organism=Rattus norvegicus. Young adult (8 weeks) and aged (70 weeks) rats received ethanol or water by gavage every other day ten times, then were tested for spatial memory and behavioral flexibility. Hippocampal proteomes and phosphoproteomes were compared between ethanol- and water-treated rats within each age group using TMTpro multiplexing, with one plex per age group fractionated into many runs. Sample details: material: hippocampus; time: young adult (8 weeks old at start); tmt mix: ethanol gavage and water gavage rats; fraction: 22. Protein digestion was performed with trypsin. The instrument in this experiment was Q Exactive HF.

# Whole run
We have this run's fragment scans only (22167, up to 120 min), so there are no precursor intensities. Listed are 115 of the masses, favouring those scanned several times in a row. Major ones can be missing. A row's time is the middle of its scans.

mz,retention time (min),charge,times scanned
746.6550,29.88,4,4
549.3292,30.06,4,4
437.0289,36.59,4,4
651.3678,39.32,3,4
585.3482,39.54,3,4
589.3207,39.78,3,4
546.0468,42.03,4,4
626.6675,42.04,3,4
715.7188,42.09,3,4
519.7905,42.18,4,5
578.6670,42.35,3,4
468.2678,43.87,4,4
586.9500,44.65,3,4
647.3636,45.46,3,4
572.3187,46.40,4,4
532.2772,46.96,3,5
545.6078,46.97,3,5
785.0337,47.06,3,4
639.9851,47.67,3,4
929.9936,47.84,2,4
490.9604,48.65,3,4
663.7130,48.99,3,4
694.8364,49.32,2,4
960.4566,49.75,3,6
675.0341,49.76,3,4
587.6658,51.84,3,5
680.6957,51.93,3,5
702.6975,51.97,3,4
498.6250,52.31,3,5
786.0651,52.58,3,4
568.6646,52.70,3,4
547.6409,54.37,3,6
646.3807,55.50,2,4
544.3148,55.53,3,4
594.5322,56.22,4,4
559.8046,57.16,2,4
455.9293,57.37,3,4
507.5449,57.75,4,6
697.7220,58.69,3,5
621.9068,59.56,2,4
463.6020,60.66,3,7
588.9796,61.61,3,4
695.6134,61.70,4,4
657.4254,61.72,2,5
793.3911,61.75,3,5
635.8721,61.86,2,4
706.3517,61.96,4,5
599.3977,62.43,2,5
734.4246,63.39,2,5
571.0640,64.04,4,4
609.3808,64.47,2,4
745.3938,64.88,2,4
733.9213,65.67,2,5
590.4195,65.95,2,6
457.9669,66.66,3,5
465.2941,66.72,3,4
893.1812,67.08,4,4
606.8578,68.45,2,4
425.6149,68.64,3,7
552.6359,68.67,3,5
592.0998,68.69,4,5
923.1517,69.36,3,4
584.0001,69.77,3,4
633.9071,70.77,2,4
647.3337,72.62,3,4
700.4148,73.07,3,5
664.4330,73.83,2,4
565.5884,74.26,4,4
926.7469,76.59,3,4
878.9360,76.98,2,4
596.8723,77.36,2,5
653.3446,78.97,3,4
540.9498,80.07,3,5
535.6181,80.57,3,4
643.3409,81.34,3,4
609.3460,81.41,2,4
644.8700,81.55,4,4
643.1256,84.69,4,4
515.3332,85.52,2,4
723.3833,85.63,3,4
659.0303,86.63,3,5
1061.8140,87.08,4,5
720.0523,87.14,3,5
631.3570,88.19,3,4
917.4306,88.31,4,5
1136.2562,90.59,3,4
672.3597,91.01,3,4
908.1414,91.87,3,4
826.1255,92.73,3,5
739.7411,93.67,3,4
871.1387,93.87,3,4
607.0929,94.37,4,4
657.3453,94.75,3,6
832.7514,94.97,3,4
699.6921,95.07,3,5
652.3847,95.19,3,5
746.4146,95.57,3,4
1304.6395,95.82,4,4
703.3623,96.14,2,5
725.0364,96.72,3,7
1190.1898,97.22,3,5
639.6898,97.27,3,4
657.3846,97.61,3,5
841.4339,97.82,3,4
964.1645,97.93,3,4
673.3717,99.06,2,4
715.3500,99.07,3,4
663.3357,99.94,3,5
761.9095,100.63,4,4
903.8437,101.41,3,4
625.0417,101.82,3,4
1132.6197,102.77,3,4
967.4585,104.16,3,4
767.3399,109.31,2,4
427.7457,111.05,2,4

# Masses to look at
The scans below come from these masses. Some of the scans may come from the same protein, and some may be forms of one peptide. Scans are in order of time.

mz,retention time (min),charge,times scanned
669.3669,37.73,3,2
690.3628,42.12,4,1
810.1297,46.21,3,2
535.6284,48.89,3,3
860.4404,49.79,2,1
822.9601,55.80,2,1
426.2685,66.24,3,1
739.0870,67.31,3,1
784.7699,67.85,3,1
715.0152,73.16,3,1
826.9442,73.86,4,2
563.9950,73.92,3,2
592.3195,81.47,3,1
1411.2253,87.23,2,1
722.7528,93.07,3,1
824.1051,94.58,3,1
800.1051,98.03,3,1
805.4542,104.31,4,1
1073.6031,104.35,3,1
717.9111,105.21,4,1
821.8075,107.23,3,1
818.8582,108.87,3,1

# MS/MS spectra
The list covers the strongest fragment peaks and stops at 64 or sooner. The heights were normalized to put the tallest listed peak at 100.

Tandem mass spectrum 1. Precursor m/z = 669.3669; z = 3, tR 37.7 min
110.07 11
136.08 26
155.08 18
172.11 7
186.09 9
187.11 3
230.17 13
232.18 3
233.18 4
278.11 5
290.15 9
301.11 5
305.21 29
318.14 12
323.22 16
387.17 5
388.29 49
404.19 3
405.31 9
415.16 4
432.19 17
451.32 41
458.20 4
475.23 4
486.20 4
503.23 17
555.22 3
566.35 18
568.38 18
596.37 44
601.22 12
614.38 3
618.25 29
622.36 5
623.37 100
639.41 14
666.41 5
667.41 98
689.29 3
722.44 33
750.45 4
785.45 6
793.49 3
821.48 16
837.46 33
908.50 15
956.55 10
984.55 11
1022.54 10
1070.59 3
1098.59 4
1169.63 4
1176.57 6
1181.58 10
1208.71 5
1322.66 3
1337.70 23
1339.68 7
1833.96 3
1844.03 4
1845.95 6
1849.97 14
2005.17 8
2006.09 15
Peak annotations:
136.08 → Y immonium
155.08 → internal-PG
186.09 → internal-NA
278.11 → internal-YN
301.11 → internal-NAD
305.21 → intact tag
318.14 → internal-PGY
405.31 → a1
432.19 → internal-PGYN
451.32 → y1
503.23 → internal-PGYNA
566.35 → y2
568.38 → a2
596.37 → b2
618.25 → internal-PGYNAD
623.37 → y3
639.41 → a3
667.41 → b3
722.44 → y4
793.49 → a5
821.48 → b5
837.46 → y5
908.50 → y6
956.55 → a6
984.55 → b6
1022.54 → y7
1070.59 → a7
1098.59 → b7
1169.63 → b8
1322.66 → y10-NH3
1339.68 → y10
2006.09 → prec
Candidates, best first: {"K[TMTpro]YAPGYNADVGDK[TMTpro]": "98%"}
Source protein: NADH dehydrogenase [ubiquinone] 1 alpha subcomplex subunit 10, mitochondrial (Ndufa10, Q561S0)

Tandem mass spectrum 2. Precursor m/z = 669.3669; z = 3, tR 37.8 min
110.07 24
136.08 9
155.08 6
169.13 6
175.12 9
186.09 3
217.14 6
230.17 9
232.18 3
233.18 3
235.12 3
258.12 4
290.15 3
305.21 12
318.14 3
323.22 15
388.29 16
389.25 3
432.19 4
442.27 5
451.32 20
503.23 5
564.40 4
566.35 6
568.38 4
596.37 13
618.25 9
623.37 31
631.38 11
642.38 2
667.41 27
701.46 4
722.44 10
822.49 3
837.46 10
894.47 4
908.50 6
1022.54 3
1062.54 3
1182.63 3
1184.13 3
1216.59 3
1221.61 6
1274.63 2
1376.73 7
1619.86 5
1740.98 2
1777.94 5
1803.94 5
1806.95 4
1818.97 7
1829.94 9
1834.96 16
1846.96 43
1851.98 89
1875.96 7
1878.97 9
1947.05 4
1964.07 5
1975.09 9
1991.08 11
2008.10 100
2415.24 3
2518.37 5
The same precursor as scan 1 and at about the same time. The peaks in common include scan 1's b3, y1, y2, y3, y4, y5, y6 and y7.
Peak annotations:
136.08 → Y immonium
305.21 → intact tag
318.14 → internal-PGY
432.19 → internal-PGYN
451.32 → y1
503.23 → internal-PGYNA
566.35 → y2
568.38 → a2
596.37 → b2
618.25 → internal-PGYNAD
623.37 → y3
667.41 → b3
722.44 → y4
837.46 → y5
908.50 → y6
1022.54 → y7
Candidates, best first: {"K[TMTpro]YAPGYNADVGDK[TMTpro]": "95%"}
Source protein: NADH dehydrogenase [ubiquinone] 1 alpha subcomplex subunit 10, mitochondrial (Ndufa10, Q561S0)

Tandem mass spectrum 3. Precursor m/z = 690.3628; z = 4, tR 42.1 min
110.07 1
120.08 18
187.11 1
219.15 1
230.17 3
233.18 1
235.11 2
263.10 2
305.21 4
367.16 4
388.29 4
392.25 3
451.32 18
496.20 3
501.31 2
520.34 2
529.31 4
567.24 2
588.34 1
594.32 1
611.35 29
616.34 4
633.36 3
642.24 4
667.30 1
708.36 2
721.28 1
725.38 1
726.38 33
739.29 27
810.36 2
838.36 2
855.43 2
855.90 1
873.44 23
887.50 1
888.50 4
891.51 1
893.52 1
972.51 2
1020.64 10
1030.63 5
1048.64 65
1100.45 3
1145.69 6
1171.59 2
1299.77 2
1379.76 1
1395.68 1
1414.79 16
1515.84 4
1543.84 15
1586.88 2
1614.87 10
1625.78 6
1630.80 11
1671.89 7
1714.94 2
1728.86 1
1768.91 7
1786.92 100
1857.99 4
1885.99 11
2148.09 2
Peak annotations:
110.07 → H immonium
120.08 → F immonium
235.11 → internal-FD-CO
263.10 → internal-FD
305.21 → intact tag
367.16 → internal-PPGD
392.25 → b1
451.32 → y1
496.20 → internal-PPGDE
501.31 → a2
520.34 → internal-SK[TMTpro]
529.31 → b2
567.24 → internal-PPGDEA
588.34 → a3
594.32 → y2-NH3
611.35 → y2
616.34 → b3
708.36 → y3-H2O
726.38 → y3
855.43 → y4-H2O
855.90 → y13++
873.44 → y4
972.51 → y5
1020.64 → a4
1030.63 → b4-H2O
1048.64 → b4
1145.69 → b5
1299.77 → b7
1414.79 → b8
1515.84 → a9
1543.84 → b9
1586.88 → a10
1614.87 → b10
1671.89 → b11
1768.91 → b12-H2O
1786.92 → b12
1857.99 → a13
1885.99 → b13
2148.09 → b15
Candidates, best first: {"[TMTpro]-SHSK[TMTpro]PPGDEAGDVFDC[Carbamidomethyl]K[TMTpro]": "99%"}
Source protein: Phosphatidylinositol-3,4,5-trisphosphate-dependent Rac exchange factor 2 (Prex2, A0ABK0L6V7)

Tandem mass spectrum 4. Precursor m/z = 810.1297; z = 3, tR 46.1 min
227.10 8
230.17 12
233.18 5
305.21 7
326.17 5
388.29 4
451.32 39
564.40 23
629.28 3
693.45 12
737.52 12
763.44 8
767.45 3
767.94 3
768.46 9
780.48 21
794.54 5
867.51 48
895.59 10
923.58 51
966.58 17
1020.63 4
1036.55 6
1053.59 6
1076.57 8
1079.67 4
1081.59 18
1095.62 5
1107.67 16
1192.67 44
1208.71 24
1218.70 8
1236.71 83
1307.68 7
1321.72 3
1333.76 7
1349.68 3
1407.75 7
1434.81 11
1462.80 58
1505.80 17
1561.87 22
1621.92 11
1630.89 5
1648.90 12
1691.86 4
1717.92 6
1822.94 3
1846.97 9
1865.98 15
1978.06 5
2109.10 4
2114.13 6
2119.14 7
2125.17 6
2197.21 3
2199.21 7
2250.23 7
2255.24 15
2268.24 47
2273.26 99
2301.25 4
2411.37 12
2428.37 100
Peak annotations:
227.10 → internal-EP
305.21 → intact tag
326.17 → internal-PEV
451.32 → y1
564.40 → y2
629.28 → internal-PEVSSE
693.45 → y3
737.52 → b1
780.48 → y4
794.54 → b2
867.51 → y5
895.59 → a3
923.58 → b3
966.58 → y6
1020.63 → b4
1079.67 → a5
1095.62 → y7
1107.67 → b5
1192.67 → y8
1208.71 → a6
1218.70 → b6-H2O
1236.71 → b6
1321.72 → y9
1333.76 → b7
1434.81 → a8
1462.80 → b8
1505.80 → y11
1561.87 → b9
1630.89 → b10-H2O
1648.90 → b10
1691.86 → y13
1717.92 → b11-H2O
1846.97 → b12-H2O
1978.06 → b13
2428.37 → prec
Candidates, best first: {"[TMTpro]-K[TMTpro]GEPSEPEVSSEIK[TMTpro]": "99%"}
Source protein: peptidylprolyl isomerase (Fkbp15, A0A8I6A7U0)

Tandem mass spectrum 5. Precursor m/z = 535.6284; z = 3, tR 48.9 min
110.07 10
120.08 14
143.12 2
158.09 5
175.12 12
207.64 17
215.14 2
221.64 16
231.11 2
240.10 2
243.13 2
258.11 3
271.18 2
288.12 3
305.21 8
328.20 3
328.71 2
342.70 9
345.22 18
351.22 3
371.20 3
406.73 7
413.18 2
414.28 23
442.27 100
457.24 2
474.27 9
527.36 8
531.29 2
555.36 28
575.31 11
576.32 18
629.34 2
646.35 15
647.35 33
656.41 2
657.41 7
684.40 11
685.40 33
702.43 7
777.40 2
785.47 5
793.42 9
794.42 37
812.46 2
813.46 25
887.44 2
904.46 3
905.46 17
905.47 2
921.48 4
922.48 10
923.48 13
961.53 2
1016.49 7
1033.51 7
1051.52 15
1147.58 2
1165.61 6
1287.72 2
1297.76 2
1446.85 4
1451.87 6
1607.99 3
Peak annotations:
110.07 → H immonium
120.08 → F immonium
158.09 → y1-NH3
175.12 → y1
215.14 → internal-LE-CO
221.64 → b1++
240.10 → internal-EQ-H2O
243.13 → internal-LE
258.11 → internal-EQ
271.18 → y2-NH3
288.12 → internal-TEG
305.21 → intact tag
328.20 → y3-NH3
342.70 → b3++
345.22 → y3
406.73 → b4++
414.28 → a1
442.27 → b1
457.24 → y4-NH3
474.27 → y4
527.36 → a2
555.36 → b2
575.31 → y5
646.35 → y6
656.41 → a3
684.40 → b3
793.42 → y7
812.46 → b4
904.46 → y8-NH3
921.48 → y8
Candidates, best first: {"[TMTpro]-HLEQFATEGLR": "99%"}
Source protein: Phospholipid-transporting ATPase (Atp8a1, A6JDA0)

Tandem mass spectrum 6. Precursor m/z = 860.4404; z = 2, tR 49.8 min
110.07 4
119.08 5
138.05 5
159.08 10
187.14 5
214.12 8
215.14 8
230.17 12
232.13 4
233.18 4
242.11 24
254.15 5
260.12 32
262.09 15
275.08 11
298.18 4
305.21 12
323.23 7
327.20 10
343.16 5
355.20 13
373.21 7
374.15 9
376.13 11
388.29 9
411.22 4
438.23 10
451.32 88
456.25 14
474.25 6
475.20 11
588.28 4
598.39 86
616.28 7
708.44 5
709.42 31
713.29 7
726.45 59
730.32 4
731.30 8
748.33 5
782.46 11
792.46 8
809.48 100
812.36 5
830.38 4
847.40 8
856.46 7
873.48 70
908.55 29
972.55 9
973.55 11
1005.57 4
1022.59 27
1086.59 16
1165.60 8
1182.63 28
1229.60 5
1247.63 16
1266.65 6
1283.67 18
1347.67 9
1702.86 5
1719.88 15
Peak annotations:
159.08 → b2
187.14 → internal-TL-CO
214.12 → internal-NV
215.14 → internal-TL
232.13 → a3
242.11 → b3-H2O
260.12 → b3
262.09 → internal-TC[Carbamidomethyl]
275.08 → internal-C[Carbamidomethyl]N
305.21 → intact tag
355.20 → b4-H2O
373.21 → b4
374.15 → internal-C[Carbamidomethyl]NV
376.13 → internal-TC[Carbamidomethyl]N
451.32 → y1
456.25 → b5-H2O
474.25 → b5
475.20 → internal-TC[Carbamidomethyl]NV
598.39 → y2
616.28 → b6-H2O
708.44 → y3-H2O
709.42 → y3-NH3
726.45 → y3
730.32 → b7-H2O
731.30 → b7-NH3
748.33 → b7
809.48 → y4-CH4SO
847.40 → b8
856.46 → y4-NH3
873.48 → y4
908.55 → y5-CH4SO
972.55 → y5
1022.59 → y6-CH4SO
1086.59 → y6
1182.63 → y7-CH4SO
1229.60 → y7-NH3
1283.67 → y8-CH4SO
1347.67 → y8
1719.88 → prec
Candidates, best first: {"TGTLTC[Carbamidomethyl]NVM[Oxidation]QFK[TMTpro]": "99%"}
Source protein: Phospholipid-transporting ATPase (Atp8a1, A6JDA0)

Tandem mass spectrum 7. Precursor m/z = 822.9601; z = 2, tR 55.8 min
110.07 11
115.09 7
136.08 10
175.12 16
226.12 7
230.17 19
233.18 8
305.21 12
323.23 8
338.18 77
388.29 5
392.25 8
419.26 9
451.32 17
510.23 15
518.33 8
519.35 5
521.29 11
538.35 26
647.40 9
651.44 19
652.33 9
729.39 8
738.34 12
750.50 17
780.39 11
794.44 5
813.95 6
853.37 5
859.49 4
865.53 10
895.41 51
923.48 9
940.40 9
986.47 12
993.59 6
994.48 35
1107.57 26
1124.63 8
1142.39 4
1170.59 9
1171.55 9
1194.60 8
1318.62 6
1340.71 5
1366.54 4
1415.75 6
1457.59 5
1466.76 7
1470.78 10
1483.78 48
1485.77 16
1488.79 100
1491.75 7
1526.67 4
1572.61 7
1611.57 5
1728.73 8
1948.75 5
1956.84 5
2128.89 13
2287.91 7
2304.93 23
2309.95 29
Peak annotations:
305.21 → intact tag
392.25 → b1
451.32 → y1
521.29 → b2
538.35 → y2
651.44 → y3
652.33 → b3
750.50 → y4
780.39 → b4
813.95 → prec-H2O++
865.53 → y5
895.41 → b5
993.59 → y6
994.48 → b6
1107.57 → b7
1124.63 → y7
1194.60 → b8
Candidates, best first: {"[TMTpro]-SEMQDVISK[TMTpro]": "99%"}
Source protein: Phosphatidylinositol-3,4,5-trisphosphate-dependent Rac exchange factor 2 (Prex2, A0ABK0L6V7)

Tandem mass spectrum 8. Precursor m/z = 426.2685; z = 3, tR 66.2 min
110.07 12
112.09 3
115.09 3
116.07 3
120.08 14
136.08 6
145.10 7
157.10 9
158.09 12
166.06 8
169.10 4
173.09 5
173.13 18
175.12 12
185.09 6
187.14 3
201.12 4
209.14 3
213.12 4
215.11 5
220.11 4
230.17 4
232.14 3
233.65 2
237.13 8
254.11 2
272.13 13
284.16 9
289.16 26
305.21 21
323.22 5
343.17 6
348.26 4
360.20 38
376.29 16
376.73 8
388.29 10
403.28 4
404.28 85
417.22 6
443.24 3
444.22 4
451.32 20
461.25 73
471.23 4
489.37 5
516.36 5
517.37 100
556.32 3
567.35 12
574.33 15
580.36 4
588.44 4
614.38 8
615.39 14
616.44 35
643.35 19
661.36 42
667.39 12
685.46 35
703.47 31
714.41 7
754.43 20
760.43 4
Peak annotations:
112.09 → R-NH3 immonium
145.10 → internal-TA-CO
158.09 → y1-NH3
173.09 → internal-TA
173.13 → internal-SL-CO
175.12 → y1
201.12 → internal-SL
215.11 → y2-NH3
232.14 → y2
272.13 → y3-NH3
289.16 → y3
305.21 → intact tag
343.17 → y4-NH3
360.20 → y4
376.29 → a1
404.28 → b1
443.24 → y5-H2O
444.22 → y5-NH3
461.25 → y5
489.37 → a2
517.37 → b2
556.32 → y6-H2O
574.33 → y6
588.44 → a3
616.44 → b3
643.35 → y7-H2O
661.36 → y7
685.46 → b4-H2O
703.47 → b4
760.43 → y8
Candidates, best first: {"[TMTpro]-VLVSLTAGGR": "99%"}
Source protein: Annexin A4 (Anxa4, P55260)

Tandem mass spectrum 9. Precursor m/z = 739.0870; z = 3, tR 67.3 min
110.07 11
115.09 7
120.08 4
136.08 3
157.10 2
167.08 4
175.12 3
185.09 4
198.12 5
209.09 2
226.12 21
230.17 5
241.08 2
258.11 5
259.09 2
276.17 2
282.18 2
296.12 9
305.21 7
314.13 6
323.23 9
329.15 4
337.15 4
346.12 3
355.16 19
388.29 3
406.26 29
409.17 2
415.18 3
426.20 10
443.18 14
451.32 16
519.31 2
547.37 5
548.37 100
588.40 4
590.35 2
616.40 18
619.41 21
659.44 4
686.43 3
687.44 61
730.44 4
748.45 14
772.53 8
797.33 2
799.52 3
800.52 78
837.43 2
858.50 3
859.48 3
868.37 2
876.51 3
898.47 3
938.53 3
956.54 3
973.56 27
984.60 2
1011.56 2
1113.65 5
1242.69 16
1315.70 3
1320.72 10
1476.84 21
Peak annotations:
157.10 → internal-PS-CO
167.08 → internal-PS-H2O
185.09 → internal-PS
198.12 → internal-PQ-CO
226.12 → internal-PQ
241.08 → internal-EE-H2O
258.11 → internal-QE
259.09 → internal-EE
282.18 → internal-PLA
296.12 → internal-PSE-H2O
305.21 → intact tag
314.13 → internal-PSE
329.15 → internal-QEA
337.15 → internal-EPQ-H2O
346.12 → internal-SEE
355.16 → internal-EPQ
406.26 → b1
426.20 → internal-PQEA
443.18 → internal-PSEE
451.32 → y1
548.37 → y2
588.40 → a3
616.40 → b3
619.41 → y3
659.44 → a4
687.44 → b4
730.44 → y4-H2O
748.45 → y4
772.53 → a5
800.52 → b5
858.50 → y5-H2O
859.48 → y5-NH3
876.51 → y5
956.54 → y6-NH3
973.56 → y6
984.60 → b7
1113.65 → b8
1242.69 → b9
Candidates, best first: {"[TMTpro]-TPLALPSEEPQEAPK[TMTpro]": "99%"}
Source protein: peptidylprolyl isomerase (Fkbp15, A0A8I6A7U0)

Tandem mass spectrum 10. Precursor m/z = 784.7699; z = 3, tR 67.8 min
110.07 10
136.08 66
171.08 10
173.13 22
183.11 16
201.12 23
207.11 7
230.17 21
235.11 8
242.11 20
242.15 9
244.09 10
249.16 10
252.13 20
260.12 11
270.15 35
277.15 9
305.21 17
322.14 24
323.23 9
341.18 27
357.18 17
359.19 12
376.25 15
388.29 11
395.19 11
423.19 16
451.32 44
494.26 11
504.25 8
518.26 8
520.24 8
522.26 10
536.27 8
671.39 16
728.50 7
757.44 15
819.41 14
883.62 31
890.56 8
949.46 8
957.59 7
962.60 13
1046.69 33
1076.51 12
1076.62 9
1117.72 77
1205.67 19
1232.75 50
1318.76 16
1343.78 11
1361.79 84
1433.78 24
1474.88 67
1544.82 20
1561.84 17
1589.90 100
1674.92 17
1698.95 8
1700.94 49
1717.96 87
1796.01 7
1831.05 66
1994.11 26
Peak annotations:
136.08 → Y immonium
173.13 → a2
183.11 → b2-H2O
201.12 → b2
207.11 → internal-AY-CO
235.11 → internal-AY
242.11 → internal-TSA-H2O
242.15 → internal-LQ
244.09 → internal-QD
249.16 → internal-YL-CO
260.12 → internal-TSA
270.15 → b3-H2O
277.15 → internal-YL
305.21 → intact tag
322.14 → internal-SAY
341.18 → b4-H2O
357.18 → internal-LQD
359.19 → b4
423.19 → internal-TSAY
451.32 → y1
494.26 → a5
504.25 → b5-H2O
520.24 → internal-YLQD
522.26 → b5
883.62 → y2
1046.69 → y3
1117.72 → y4
1232.75 → y5
1343.78 → y6-H2O
1361.79 → y6
1474.88 → y7
1589.90 → y8
1700.94 → y9-NH3
1717.96 → y9
1831.05 → y10
1994.11 → y11
Candidates, best first: {"VTSAYLQDIEDAYK[TMTpro]K[TMTpro]": "99%"}
Source protein: NADH dehydrogenase [ubiquinone] 1 alpha subcomplex subunit 10, mitochondrial (Ndufa10, Q561S0)

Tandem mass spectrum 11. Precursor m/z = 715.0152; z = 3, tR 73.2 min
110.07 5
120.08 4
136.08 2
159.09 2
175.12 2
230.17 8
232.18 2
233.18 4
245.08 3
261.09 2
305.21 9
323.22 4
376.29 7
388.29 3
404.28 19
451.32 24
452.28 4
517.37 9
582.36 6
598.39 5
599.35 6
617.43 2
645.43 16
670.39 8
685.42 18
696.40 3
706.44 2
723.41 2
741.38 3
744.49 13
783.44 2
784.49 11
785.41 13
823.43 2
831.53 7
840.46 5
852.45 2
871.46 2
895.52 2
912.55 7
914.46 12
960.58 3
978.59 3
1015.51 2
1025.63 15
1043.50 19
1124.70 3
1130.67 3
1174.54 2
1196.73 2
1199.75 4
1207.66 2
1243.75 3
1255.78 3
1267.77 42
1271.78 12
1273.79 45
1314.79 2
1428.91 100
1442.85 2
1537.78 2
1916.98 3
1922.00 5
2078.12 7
Peak annotations:
120.08 → F immonium
305.21 → intact tag
451.32 → y1
452.28 → b1
582.36 → y2
599.35 → b2
670.39 → b3
696.40 → y3
783.44 → y4
785.41 → b4
823.43 → y5-NH3
840.46 → y5
914.46 → b5
1015.51 → a6
1043.50 → b6
1174.54 → b7
Candidates, best first: {"[TMTpro]-FFADEEMEGSNMK[TMTpro]": "99%"}
Source protein: Phosphatidylinositol-3,4,5-trisphosphate-dependent Rac exchange factor 2 (Prex2, A0ABK0L6V7)
Another precursor seems to contribute: [TMTpro]-VLQVSFK[TMTpro] (2+), giving b2 517.37, y2 598.39, b3 645.43, y3 685.42, b4 744.49, y4 784.49, b5 831.53, y5 912.55, b6 978.59, y6 1025.63

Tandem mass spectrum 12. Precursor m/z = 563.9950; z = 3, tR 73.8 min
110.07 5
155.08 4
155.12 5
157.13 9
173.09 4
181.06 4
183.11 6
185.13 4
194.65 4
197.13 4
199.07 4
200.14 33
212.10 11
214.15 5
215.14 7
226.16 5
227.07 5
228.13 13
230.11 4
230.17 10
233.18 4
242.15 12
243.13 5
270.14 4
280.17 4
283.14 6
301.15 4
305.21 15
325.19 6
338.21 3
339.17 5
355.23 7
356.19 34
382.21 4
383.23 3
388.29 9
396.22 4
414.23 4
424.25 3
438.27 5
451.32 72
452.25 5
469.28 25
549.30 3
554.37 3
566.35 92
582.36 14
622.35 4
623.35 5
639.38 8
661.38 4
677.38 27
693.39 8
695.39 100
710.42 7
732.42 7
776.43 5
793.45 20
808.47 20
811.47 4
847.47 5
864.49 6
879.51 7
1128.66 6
Peak annotations:
155.08 → internal-AT-H2O
157.13 → internal-AI-CO
173.09 → internal-AT
185.13 → internal-AI
200.14 → a2
212.10 → internal-GAT-H2O
214.15 → internal-LQ-CO
215.14 → internal-IE-CO
226.16 → y1++
228.13 → b2
230.11 → internal-GAT
242.15 → internal-LQ
243.13 → internal-IE
301.15 → internal-GATA
305.21 → intact tag
339.17 → b3-NH3
355.23 → internal-LQL
356.19 → b3
396.22 → y4-NH3++
451.32 → y1
452.25 → b4-NH3
469.28 → b4
554.37 → a5
566.35 → y2
582.36 → b5
622.35 → b6-NH3
639.38 → b6
677.38 → y3-H2O
693.39 → b7-NH3
695.39 → y3
710.42 → b7
793.45 → b8-H2O
808.47 → y4
811.47 → b8
864.49 → b9-H2O
879.51 → y5
Candidates, best first: {"NLQLLGATAIEDK[TMTpro]": "99%"}
Source protein: Phospholipid-transporting ATPase (Atp8a1, A6JDA0)

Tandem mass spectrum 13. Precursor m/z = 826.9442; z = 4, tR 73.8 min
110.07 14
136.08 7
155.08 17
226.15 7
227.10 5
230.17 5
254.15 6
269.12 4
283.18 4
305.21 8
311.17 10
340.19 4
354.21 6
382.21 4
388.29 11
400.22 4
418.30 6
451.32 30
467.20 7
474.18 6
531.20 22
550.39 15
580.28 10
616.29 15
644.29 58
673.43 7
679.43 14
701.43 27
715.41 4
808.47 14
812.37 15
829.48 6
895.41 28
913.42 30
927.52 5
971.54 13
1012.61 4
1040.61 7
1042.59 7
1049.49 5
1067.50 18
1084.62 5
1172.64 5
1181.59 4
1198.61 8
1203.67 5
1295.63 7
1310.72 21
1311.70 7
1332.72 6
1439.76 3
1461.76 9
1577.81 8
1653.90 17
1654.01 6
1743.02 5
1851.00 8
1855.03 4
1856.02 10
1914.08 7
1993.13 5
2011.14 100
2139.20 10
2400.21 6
Peak annotations:
110.07 → H immonium
136.08 → Y immonium
155.08 → internal-PG
227.10 → internal-PE
254.15 → internal-PGV
269.12 → internal-PGN
305.21 → intact tag
311.17 → internal-PGVG
340.19 → internal-PEL
382.21 → internal-PGVGA
451.32 → y1
467.20 → b4-CH4SO
474.18 → b3
531.20 → b4
550.39 → y2
580.28 → b5-CH4SO
616.29 → a5
644.29 → b5
679.43 → y3
701.43 → internal-PGNK[TMTpro]
808.47 → y4
812.37 → b7
895.41 → b8-H2O
913.42 → b8
927.52 → internal-PGNK[TMTpro]PE
971.54 → y5
1049.49 → b10-H2O
1067.50 → b10
1084.62 → y6
1310.72 → y8
1743.02 → y9
1914.08 → y11
1993.13 → y12-H2O
2011.14 → y12
2139.20 → y14
Candidates, best first: {"[Acetyl]-M[Oxidation]FHGIPATPGVGAPGNK[TMTpro]PELYEEVK[TMTpro]": "99%"}
Source protein: Vacuolar protein sorting-associated protein 28 homolog (Vps28, A0A0H2UHM0)

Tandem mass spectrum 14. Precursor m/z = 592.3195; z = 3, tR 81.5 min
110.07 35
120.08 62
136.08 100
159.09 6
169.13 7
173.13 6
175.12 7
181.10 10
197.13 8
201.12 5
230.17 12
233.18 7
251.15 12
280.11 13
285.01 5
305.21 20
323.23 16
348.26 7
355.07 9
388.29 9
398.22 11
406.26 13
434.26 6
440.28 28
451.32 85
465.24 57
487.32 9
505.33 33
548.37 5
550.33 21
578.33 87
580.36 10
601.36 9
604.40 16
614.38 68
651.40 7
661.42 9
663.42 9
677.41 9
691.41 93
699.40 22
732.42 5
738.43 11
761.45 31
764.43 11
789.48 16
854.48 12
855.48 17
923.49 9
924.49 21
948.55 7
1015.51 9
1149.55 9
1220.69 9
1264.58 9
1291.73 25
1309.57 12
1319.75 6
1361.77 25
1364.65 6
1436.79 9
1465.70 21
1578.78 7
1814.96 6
Peak annotations:
120.08 → F immonium
136.08 → Y immonium
305.21 → intact tag
451.32 → y1
465.24 → b1
550.33 → a2
578.33 → b2
614.38 → y2
663.42 → a3
691.41 → b3
761.45 → y3
854.48 → b4
Candidates, best first: {"[TMTpro]-C[Carbamidomethyl]ILYC[Carbamidomethyl]FYK[TMTpro]": "99%"}
Source protein: Phospholipid-transporting ATPase (Atp8a1, A6JDA0)

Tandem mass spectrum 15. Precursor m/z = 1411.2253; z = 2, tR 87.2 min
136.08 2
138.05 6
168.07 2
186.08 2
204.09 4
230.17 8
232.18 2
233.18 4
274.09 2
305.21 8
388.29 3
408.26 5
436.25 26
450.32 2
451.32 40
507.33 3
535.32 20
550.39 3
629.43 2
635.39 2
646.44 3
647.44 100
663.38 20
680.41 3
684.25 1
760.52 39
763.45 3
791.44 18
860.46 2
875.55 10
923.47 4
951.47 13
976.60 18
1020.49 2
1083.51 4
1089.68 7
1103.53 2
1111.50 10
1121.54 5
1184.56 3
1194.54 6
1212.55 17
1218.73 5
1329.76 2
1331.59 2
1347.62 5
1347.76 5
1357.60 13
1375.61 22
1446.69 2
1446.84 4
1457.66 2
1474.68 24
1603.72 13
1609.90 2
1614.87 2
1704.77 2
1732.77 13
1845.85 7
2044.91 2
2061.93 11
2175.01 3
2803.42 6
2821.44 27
Peak annotations:
136.08 → Y immonium
305.21 → intact tag
408.26 → a1
436.25 → b1
451.32 → y1
507.33 → a2
535.32 → b2
550.39 → y2
629.43 → y3-H2O
635.39 → a3
647.44 → y3
663.38 → b3
760.52 → y4
763.45 → a4
791.44 → b4
875.55 → y5
923.47 → a5
951.47 → b5
976.60 → y6
1083.51 → a6
1089.68 → y7
1111.50 → b6
1184.56 → a7
1194.54 → b7-H2O
1212.55 → b7
1218.73 → y8
1329.76 → y9-H2O
1347.62 → a8
1347.76 → y9
1357.60 → b8-H2O
1375.61 → b8
1446.69 → a9
1446.84 → y10
1457.66 → b9-NH3
1474.68 → b9
1603.72 → b10
1609.90 → y11
1704.77 → a11
1732.77 → b11
1845.85 → b12
2044.91 → b14-NH3
2061.93 → b14
2175.01 → b15
2821.44 → prec
Candidates, best first: {"[TMTpro]-MVQQC[Carbamidomethyl]C[Carbamidomethyl]TYVEEITDLPVK[TMTpro]": "99%"}
Source protein: 26S proteasome non-ATPase regulatory subunit 12 (Psmd12, Q5XIC6)

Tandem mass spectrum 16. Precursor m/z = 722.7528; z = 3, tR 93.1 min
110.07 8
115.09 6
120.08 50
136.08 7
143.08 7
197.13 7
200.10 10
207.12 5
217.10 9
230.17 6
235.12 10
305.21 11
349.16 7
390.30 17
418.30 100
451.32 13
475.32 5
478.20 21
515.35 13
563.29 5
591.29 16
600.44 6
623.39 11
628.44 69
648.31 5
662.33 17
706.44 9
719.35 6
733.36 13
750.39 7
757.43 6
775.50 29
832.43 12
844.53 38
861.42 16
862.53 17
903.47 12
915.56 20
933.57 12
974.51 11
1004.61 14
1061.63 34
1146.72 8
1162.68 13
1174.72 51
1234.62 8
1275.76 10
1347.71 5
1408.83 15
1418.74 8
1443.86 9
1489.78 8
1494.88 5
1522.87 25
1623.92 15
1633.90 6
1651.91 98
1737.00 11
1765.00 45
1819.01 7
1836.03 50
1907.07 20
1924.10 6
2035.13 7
Peak annotations:
110.07 → H immonium
115.09 → internal-AA-CO
120.08 → F immonium
143.08 → internal-AA
200.10 → internal-AQ
207.12 → internal-PH-CO
235.12 → internal-PH
305.21 → intact tag
349.16 → internal-PHN
390.30 → a1
418.30 → b1
478.20 → internal-PHNE
515.35 → b2
591.29 → internal-PHNEI
600.44 → a3
628.44 → b3
662.33 → internal-PHNEIA
775.50 → b4
844.53 → b5-H2O
862.53 → b5
915.56 → b6-H2O
933.57 → b6
974.51 → y9-H2O
1004.61 → b7
1061.63 → b8
1146.72 → a9
1174.72 → b9
1408.83 → b11
1494.88 → a12
1522.87 → b12
1623.92 → a13
1633.90 → b13-H2O
1651.91 → b13
1737.00 → a14
1765.00 → b14
1819.01 → b15-NH3
1836.03 → b15
1907.07 → b16
2035.13 → b17
Candidates, best first: {"[TMTpro]-IPIFSAAGLPHNEIAAQI": "90%"}
Source protein: V-type proton ATPase subunit B, brain isoform (Atp6v1b2, P62815)

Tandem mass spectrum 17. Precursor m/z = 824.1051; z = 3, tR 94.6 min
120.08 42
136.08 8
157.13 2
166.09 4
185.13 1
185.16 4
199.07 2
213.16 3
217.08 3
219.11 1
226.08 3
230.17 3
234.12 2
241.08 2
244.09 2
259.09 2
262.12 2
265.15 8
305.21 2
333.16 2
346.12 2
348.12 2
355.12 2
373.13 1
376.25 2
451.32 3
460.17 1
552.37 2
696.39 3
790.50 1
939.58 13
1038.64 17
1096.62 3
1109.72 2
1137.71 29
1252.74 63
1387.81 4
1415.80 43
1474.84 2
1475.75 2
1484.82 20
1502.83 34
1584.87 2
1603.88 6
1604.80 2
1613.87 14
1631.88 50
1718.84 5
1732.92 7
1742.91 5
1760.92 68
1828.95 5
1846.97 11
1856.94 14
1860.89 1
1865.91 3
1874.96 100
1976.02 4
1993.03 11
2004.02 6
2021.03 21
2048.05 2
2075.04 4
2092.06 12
Peak annotations:
120.08 → F immonium
136.08 → Y immonium
157.13 → internal-AI-CO
166.09 → y1
185.13 → internal-AI
185.16 → internal-IV-CO
199.07 → internal-SE-H2O
213.16 → internal-IV
217.08 → internal-SE
219.11 → internal-FA
226.08 → internal-EN-H2O
234.12 → internal-NF-CO
241.08 → internal-EE-H2O
244.09 → internal-EN
259.09 → internal-EE
262.12 → internal-NF
265.15 → y2
305.21 → intact tag
333.16 → internal-NFA
346.12 → internal-SEE
355.12 → internal-EEN-H2O
373.13 → internal-EEN
460.17 → internal-SEEN
939.58 → b3
1038.64 → b4
1109.72 → a5
1137.71 → b5
1252.74 → b6
1387.81 → a7
1415.80 → b7
1474.84 → a8
1484.82 → b8-H2O
1502.83 → b8
1603.88 → a9
1613.87 → b9-H2O
1631.88 → b9
1732.92 → a10
1742.91 → b10-H2O
1760.92 → b10
1846.97 → a11
1856.94 → b11-H2O
1874.96 → b11
2004.02 → b12-H2O
2075.04 → b13-H2O
Candidates, best first: {"[TMTpro]-SK[TMTpro]DVVDYSEENFAIVF": "99%"}
Source protein: V-type proton ATPase subunit B, brain isoform (Atp6v1b2, P62815)

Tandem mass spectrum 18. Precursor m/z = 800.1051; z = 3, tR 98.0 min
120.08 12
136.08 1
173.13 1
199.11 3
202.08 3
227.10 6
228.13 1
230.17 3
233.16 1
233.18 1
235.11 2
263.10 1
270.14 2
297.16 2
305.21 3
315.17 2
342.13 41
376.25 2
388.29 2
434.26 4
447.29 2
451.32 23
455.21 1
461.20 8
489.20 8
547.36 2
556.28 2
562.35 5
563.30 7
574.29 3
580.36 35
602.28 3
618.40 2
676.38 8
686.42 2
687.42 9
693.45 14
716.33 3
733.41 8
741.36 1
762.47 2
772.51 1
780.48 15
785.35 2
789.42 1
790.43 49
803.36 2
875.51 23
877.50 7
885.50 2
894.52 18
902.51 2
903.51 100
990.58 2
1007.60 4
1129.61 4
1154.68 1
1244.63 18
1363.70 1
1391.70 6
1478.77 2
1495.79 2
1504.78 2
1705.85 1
Peak annotations:
120.08 → F immonium
199.11 → internal-PE-CO
202.08 → internal-NS
227.10 → internal-PE
228.13 → internal-LN
235.11 → internal-DF-CO
263.10 → internal-DF
297.16 → internal-LNS-H2O
305.21 → intact tag
315.17 → internal-LNS
342.13 → internal-PED
434.26 → b1
451.32 → y1
455.21 → internal-LPED
489.20 → internal-PEDF
562.35 → y2-H2O
563.30 → b2
580.36 → y2
602.28 → internal-PEDFL
676.38 → b3
693.45 → y3
716.33 → internal-PEDFLN
733.41 → b4
762.47 → y4-H2O
780.48 → y4
790.43 → b5
875.51 → a6
877.50 → y5-NH3
885.50 → b6-H2O
894.52 → y5
903.51 → b6
990.58 → y6-NH3
1007.60 → y6
1129.61 → b8
1154.68 → y7
1244.63 → b9
1363.70 → a10
1391.70 → b10
1478.77 → y10-NH3
1495.79 → y10
1504.78 → b11
1705.85 → b13
Candidates, best first: {"[TMTpro]-EELGGLPEDFLNSLEK[TMTpro]": "99%"}
Source protein: Thimet oligopeptidase (Thop1, P24155)

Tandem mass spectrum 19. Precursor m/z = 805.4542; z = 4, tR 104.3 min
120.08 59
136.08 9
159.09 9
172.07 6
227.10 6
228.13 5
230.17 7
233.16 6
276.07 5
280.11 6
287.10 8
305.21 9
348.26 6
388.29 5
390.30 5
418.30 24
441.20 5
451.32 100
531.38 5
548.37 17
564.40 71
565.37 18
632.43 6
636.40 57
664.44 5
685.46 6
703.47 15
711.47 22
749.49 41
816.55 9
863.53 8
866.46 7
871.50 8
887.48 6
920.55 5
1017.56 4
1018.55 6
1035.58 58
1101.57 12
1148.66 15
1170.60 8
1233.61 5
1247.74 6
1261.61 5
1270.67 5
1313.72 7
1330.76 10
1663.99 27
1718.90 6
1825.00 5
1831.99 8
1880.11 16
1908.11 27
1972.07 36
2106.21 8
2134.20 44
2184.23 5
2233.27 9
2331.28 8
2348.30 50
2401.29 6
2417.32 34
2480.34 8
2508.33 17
Peak annotations:
120.08 → F immonium
172.07 → internal-NG
227.10 → internal-PE
228.13 → internal-IN
276.07 → internal-DC[Carbamidomethyl]
287.10 → internal-NGD
305.21 → intact tag
390.30 → a1
418.30 → b1
441.20 → internal-PEVD
451.32 → y1
564.40 → y2
565.37 → b2
636.40 → b3
711.47 → y3
749.49 → b4
863.53 → b5
871.50 → y4
920.55 → b6
1017.56 → b7-H2O
1018.55 → b7-NH3
1035.58 → b7
1148.66 → b8
1247.74 → b9
1663.99 → b12
1825.00 → y12
1880.11 → a14
1908.11 → b14
1972.07 → y13
2106.21 → a16
2134.20 → b16
2184.23 → y15
2233.27 → b17
2331.28 → b18-NH3
2348.30 → b18
2480.34 → a19
2508.33 → b19
Candidates, best first: {"[TMTpro]-IFAINGDLVFLRPFPEVDC[Carbamidomethyl]FLK[TMTpro]": "99%"}
Source protein: Phosphatidylinositol-3,4,5-trisphosphate-dependent Rac exchange factor 2 (Prex2, A0ABK0L6V7)

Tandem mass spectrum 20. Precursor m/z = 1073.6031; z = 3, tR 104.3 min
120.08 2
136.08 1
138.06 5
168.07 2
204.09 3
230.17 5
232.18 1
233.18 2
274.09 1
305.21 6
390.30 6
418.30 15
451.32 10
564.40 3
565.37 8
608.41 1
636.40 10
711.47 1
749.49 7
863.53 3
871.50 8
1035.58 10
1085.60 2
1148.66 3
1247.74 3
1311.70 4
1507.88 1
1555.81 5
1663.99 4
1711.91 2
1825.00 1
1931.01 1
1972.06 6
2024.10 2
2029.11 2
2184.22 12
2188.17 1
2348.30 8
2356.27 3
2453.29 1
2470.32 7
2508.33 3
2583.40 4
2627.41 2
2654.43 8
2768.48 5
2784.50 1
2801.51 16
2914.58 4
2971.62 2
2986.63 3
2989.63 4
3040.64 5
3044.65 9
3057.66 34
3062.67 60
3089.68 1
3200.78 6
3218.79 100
Same neutral mass as scan 19, in a different charge state and at about the same time. Shared peaks include that scan's b19, y1, y2, y3, y4, y12, y13 and y15.
Peak annotations:
120.08 → F immonium
305.21 → intact tag
390.30 → a1
418.30 → b1
451.32 → y1
564.40 → y2
565.37 → b2
608.41 → a3
636.40 → b3
711.47 → y3
749.49 → b4
863.53 → b5
871.50 → y4
1035.58 → b7
1085.60 → y6
1148.66 → b8
1247.74 → b9
1311.70 → y8
1507.88 → b11
1555.81 → y10
1663.99 → b12
1711.91 → y11
1825.00 → y12
1972.06 → y13
2184.22 → y15
2348.30 → b18
2356.27 → y17
2453.29 → y18-NH3
2470.32 → y18
2508.33 → b19
2583.40 → y19
2654.43 → y20
2768.48 → b21
2784.50 → y21-NH3
2801.51 → y21
3218.79 → prec
Candidates, best first: {"[TMTpro]-IFAINGDLVFLRPFPEVDC[Carbamidomethyl]FLK[TMTpro]": "99%"}
Source protein: Phosphatidylinositol-3,4,5-trisphosphate-dependent Rac exchange factor 2 (Prex2, A0ABK0L6V7)

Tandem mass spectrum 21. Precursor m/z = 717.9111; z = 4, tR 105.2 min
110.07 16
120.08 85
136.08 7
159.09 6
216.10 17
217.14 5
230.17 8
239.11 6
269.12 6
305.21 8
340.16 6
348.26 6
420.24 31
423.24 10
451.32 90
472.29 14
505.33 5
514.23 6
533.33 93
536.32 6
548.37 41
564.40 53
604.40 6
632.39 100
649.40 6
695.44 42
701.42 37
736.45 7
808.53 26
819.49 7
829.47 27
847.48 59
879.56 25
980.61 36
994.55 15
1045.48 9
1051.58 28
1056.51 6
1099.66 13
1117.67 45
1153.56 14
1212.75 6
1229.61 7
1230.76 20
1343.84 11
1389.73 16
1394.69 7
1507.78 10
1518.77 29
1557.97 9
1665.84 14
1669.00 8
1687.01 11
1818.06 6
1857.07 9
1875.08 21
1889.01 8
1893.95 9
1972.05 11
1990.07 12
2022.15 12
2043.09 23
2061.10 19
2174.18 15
Peak annotations:
110.07 → H immonium
120.08 → F immonium
216.10 → internal-SQ
239.11 → internal-HT
305.21 → intact tag
420.24 → b1
451.32 → y1
505.33 → a2
533.33 → b2
564.40 → y2
604.40 → a3
632.39 → b3
695.44 → y3
701.42 → b4-H2O
808.53 → y4
819.49 → a5
829.47 → b5-H2O
847.48 → b5
879.56 → y5
980.61 → y6
994.55 → b6
1051.58 → b7
1099.66 → y7-H2O
1117.67 → y7
1212.75 → y8-H2O
1230.76 → y8
1343.84 → y9
1394.69 → b10-H2O
1507.78 → b11-H2O
1557.97 → y11
1669.00 → y12-H2O
1687.01 → y12
1818.06 → y13
1857.07 → y14-H2O
1875.08 → y14
1889.01 → b14
1972.05 → b15-H2O
1990.07 → b15
2022.15 → y15
2043.09 → b16-H2O
2061.10 → b16
2174.18 → b17
Candidates, best first: {"[TMTpro]-DIVSQFGMETIILHTALMLK[TMTpro]": "99%"}
Source protein: DENN domain containing 10 (Dennd10, A0ABK0LUV8)

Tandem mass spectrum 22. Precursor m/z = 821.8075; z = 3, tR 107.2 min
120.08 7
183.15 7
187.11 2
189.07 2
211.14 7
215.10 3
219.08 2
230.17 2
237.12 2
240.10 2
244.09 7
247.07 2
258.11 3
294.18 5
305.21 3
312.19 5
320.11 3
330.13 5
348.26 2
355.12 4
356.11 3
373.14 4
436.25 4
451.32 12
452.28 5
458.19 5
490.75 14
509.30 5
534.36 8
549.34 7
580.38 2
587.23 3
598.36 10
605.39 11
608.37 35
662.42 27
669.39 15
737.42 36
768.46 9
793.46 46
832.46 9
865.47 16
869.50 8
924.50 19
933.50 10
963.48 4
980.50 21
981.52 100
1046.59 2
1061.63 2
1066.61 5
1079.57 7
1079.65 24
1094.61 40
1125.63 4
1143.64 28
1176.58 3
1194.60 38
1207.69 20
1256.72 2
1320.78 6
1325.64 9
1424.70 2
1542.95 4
Peak annotations:
183.15 → internal-LP-CO
189.07 → internal-MG
211.14 → internal-LP
219.08 → internal-AM[Oxidation]
294.18 → internal-PLT-H2O
305.21 → intact tag
312.19 → internal-PLT
320.11 → internal-MMG
436.25 → b1
451.32 → y1
534.36 → y2-CH4SO
549.34 → b2
598.36 → y2
605.39 → y3-CH4SO
662.42 → b3
669.39 → y3
768.46 → y4-CH4SO
793.46 → b4
832.46 → y4
869.50 → y5-CH4SO
924.50 → b5
933.50 → y5
981.52 → b6
1046.59 → y6
1066.61 → a7
1079.65 → y7-CH4SO
1094.61 → b7
1125.63 → y7-H2O
1143.64 → y7
1207.69 → b8
1256.72 → y8
1320.78 → b9
Candidates, best first: {"[TMTpro]-MLLMMGLLLPLTYAM[Oxidation]K[TMTpro]": "99%"}
Source protein: Cytochrome c-1 (Cyc1, D3ZFQ8)

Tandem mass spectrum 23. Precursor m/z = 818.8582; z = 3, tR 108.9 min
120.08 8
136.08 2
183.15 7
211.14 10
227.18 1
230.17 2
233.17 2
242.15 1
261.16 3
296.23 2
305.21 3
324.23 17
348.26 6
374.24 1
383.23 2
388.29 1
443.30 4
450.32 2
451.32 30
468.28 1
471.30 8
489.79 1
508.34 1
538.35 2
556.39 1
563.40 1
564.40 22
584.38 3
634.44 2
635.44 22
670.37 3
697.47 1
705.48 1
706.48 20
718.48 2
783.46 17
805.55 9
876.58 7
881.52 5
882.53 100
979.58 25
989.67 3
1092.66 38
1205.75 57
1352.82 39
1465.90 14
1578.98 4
Peak annotations:
120.08 → F immonium
136.08 → Y immonium
183.15 → internal-PL-CO
211.14 → internal-PL
227.18 → internal-LL
233.17 → internal-LF-CO
242.15 → internal-AVA
261.16 → internal-LF
305.21 → intact tag
324.23 → internal-PLL
374.24 → internal-LLF
451.32 → y1
468.28 → b1
471.30 → internal-PLLF
564.40 → y2
584.38 → internal-PLLFI
635.44 → y3
670.37 → b3
697.47 → internal-PLLFIL
706.48 → y4
783.46 → b4
805.55 → y5
876.58 → y6
882.53 → b5
979.58 → b6
989.67 → y7
1092.66 → b7
1205.75 → b8
1352.82 → b9
1465.90 → b10
1578.98 → b11
Candidates, best first: {"[TMTpro]-YTTLVPLLFILAVAAIK[TMTpro]": "99%"}
Source protein: Phospholipid-transporting ATPase (Atp8a1, A6JDA0)

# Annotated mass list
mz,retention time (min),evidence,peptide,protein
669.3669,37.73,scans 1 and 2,K[TMTpro]YAPGYNADVGDK[TMTpro],Ndufa10
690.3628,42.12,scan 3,[TMTpro]-SHSK[TMTpro]PPGDEAGDVFDC[Carbamidomethyl]K[TMTpro],Prex2
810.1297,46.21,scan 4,[TMTpro]-K[TMTpro]GEPSEPEVSSEIK[TMTpro],Fkbp15
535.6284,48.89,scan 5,[TMTpro]-HLEQFATEGLR,Atp8a1
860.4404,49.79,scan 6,TGTLTC[Carbamidomethyl]NVM[Oxidation]QFK[TMTpro],Atp8a1
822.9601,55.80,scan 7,[TMTpro]-SEMQDVISK[TMTpro],Prex2
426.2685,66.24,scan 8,[TMTpro]-VLVSLTAGGR,Anxa4
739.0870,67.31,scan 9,[TMTpro]-TPLALPSEEPQEAPK[TMTpro],Fkbp15
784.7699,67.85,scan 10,VTSAYLQDIEDAYK[TMTpro]K[TMTpro],Ndufa10
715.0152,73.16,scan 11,[TMTpro]-FFADEEMEGSNMK[TMTpro],Prex2
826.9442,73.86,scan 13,[Acetyl]-M[Oxidation]FHGIPATPGVGAPGNK[TMTpro]PELYEEVK[TMTpro],Vps28
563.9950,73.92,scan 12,NLQLLGATAIEDK[TMTpro],Atp8a1
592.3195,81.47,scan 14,[TMTpro]-C[Carbamidomethyl]ILYC[Carbamidomethyl]FYK[TMTpro],Atp8a1
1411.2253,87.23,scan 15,[TMTpro]-MVQQC[Carbamidomethyl]C[Carbamidomethyl]TYVEEITDLPVK[TMTpro],Psmd12
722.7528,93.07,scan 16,[TMTpro]-IPIFSAAGLPHNEIAAQI,Atp6v1b2
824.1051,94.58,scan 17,[TMTpro]-SK[TMTpro]DVVDYSEENFAIVF,Atp6v1b2
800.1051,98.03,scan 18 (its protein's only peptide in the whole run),[TMTpro]-EELGGLPEDFLNSLEK[TMTpro],Thop1 (rests on one peptide)
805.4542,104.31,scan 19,[TMTpro]-IFAINGDLVFLRPFPEVDC[Carbamidomethyl]FLK[TMTpro],Prex2
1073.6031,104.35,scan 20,[TMTpro]-IFAINGDLVFLRPFPEVDC[Carbamidomethyl]FLK[TMTpro],Prex2
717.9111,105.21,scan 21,[TMTpro]-DIVSQFGMETIILHTALMLK[TMTpro],Dennd10
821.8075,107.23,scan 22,[TMTpro]-MLLMMGLLLPLTYAM[Oxidation]K[TMTpro],Cyc1
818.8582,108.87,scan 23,[TMTpro]-YTTLVPLLFILAVAAIK[TMTpro],Atp8a1

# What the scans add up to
- Scans 1, 2 and 10: 2 peptides of NADH dehydrogenase [ubiquinone] 1 alpha subcomplex subunit 10, mitochondrial (Ndufa10, Q561S0). These scans cover residues 229-243 and 338-350 of its 355 residues.
- Scans 3, 7, 11, 19 and 20: 4 peptides of Phosphatidylinositol-3,4,5-trisphosphate-dependent Rac exchange factor 2 (Prex2, A0ABK0L6V7). These scans cover residues 465-473, 555-567, 628-649 and 763-779 of its 1598 residues.
- Scans 4 and 9: 2 peptides of peptidylprolyl isomerase (Fkbp15, A0A8I6A7U0). These scans cover residues 962-976 and 1005-1018 of its 1215 residues.
- Scans 5, 6, 12, 14 and 23: 5 peptides of Phospholipid-transporting ATPase (Atp8a1, A6JDA0). These scans cover residues 99-115, 411-422, 580-590, 635-647 and 782-789 of its 1088 residues.
- Scans 16 and 17: 2 peptides of V-type proton ATPase subunit B, brain isoform (Atp6v1b2, P62815). These scans cover residues 189-206 and 216-231 of its 511 residues.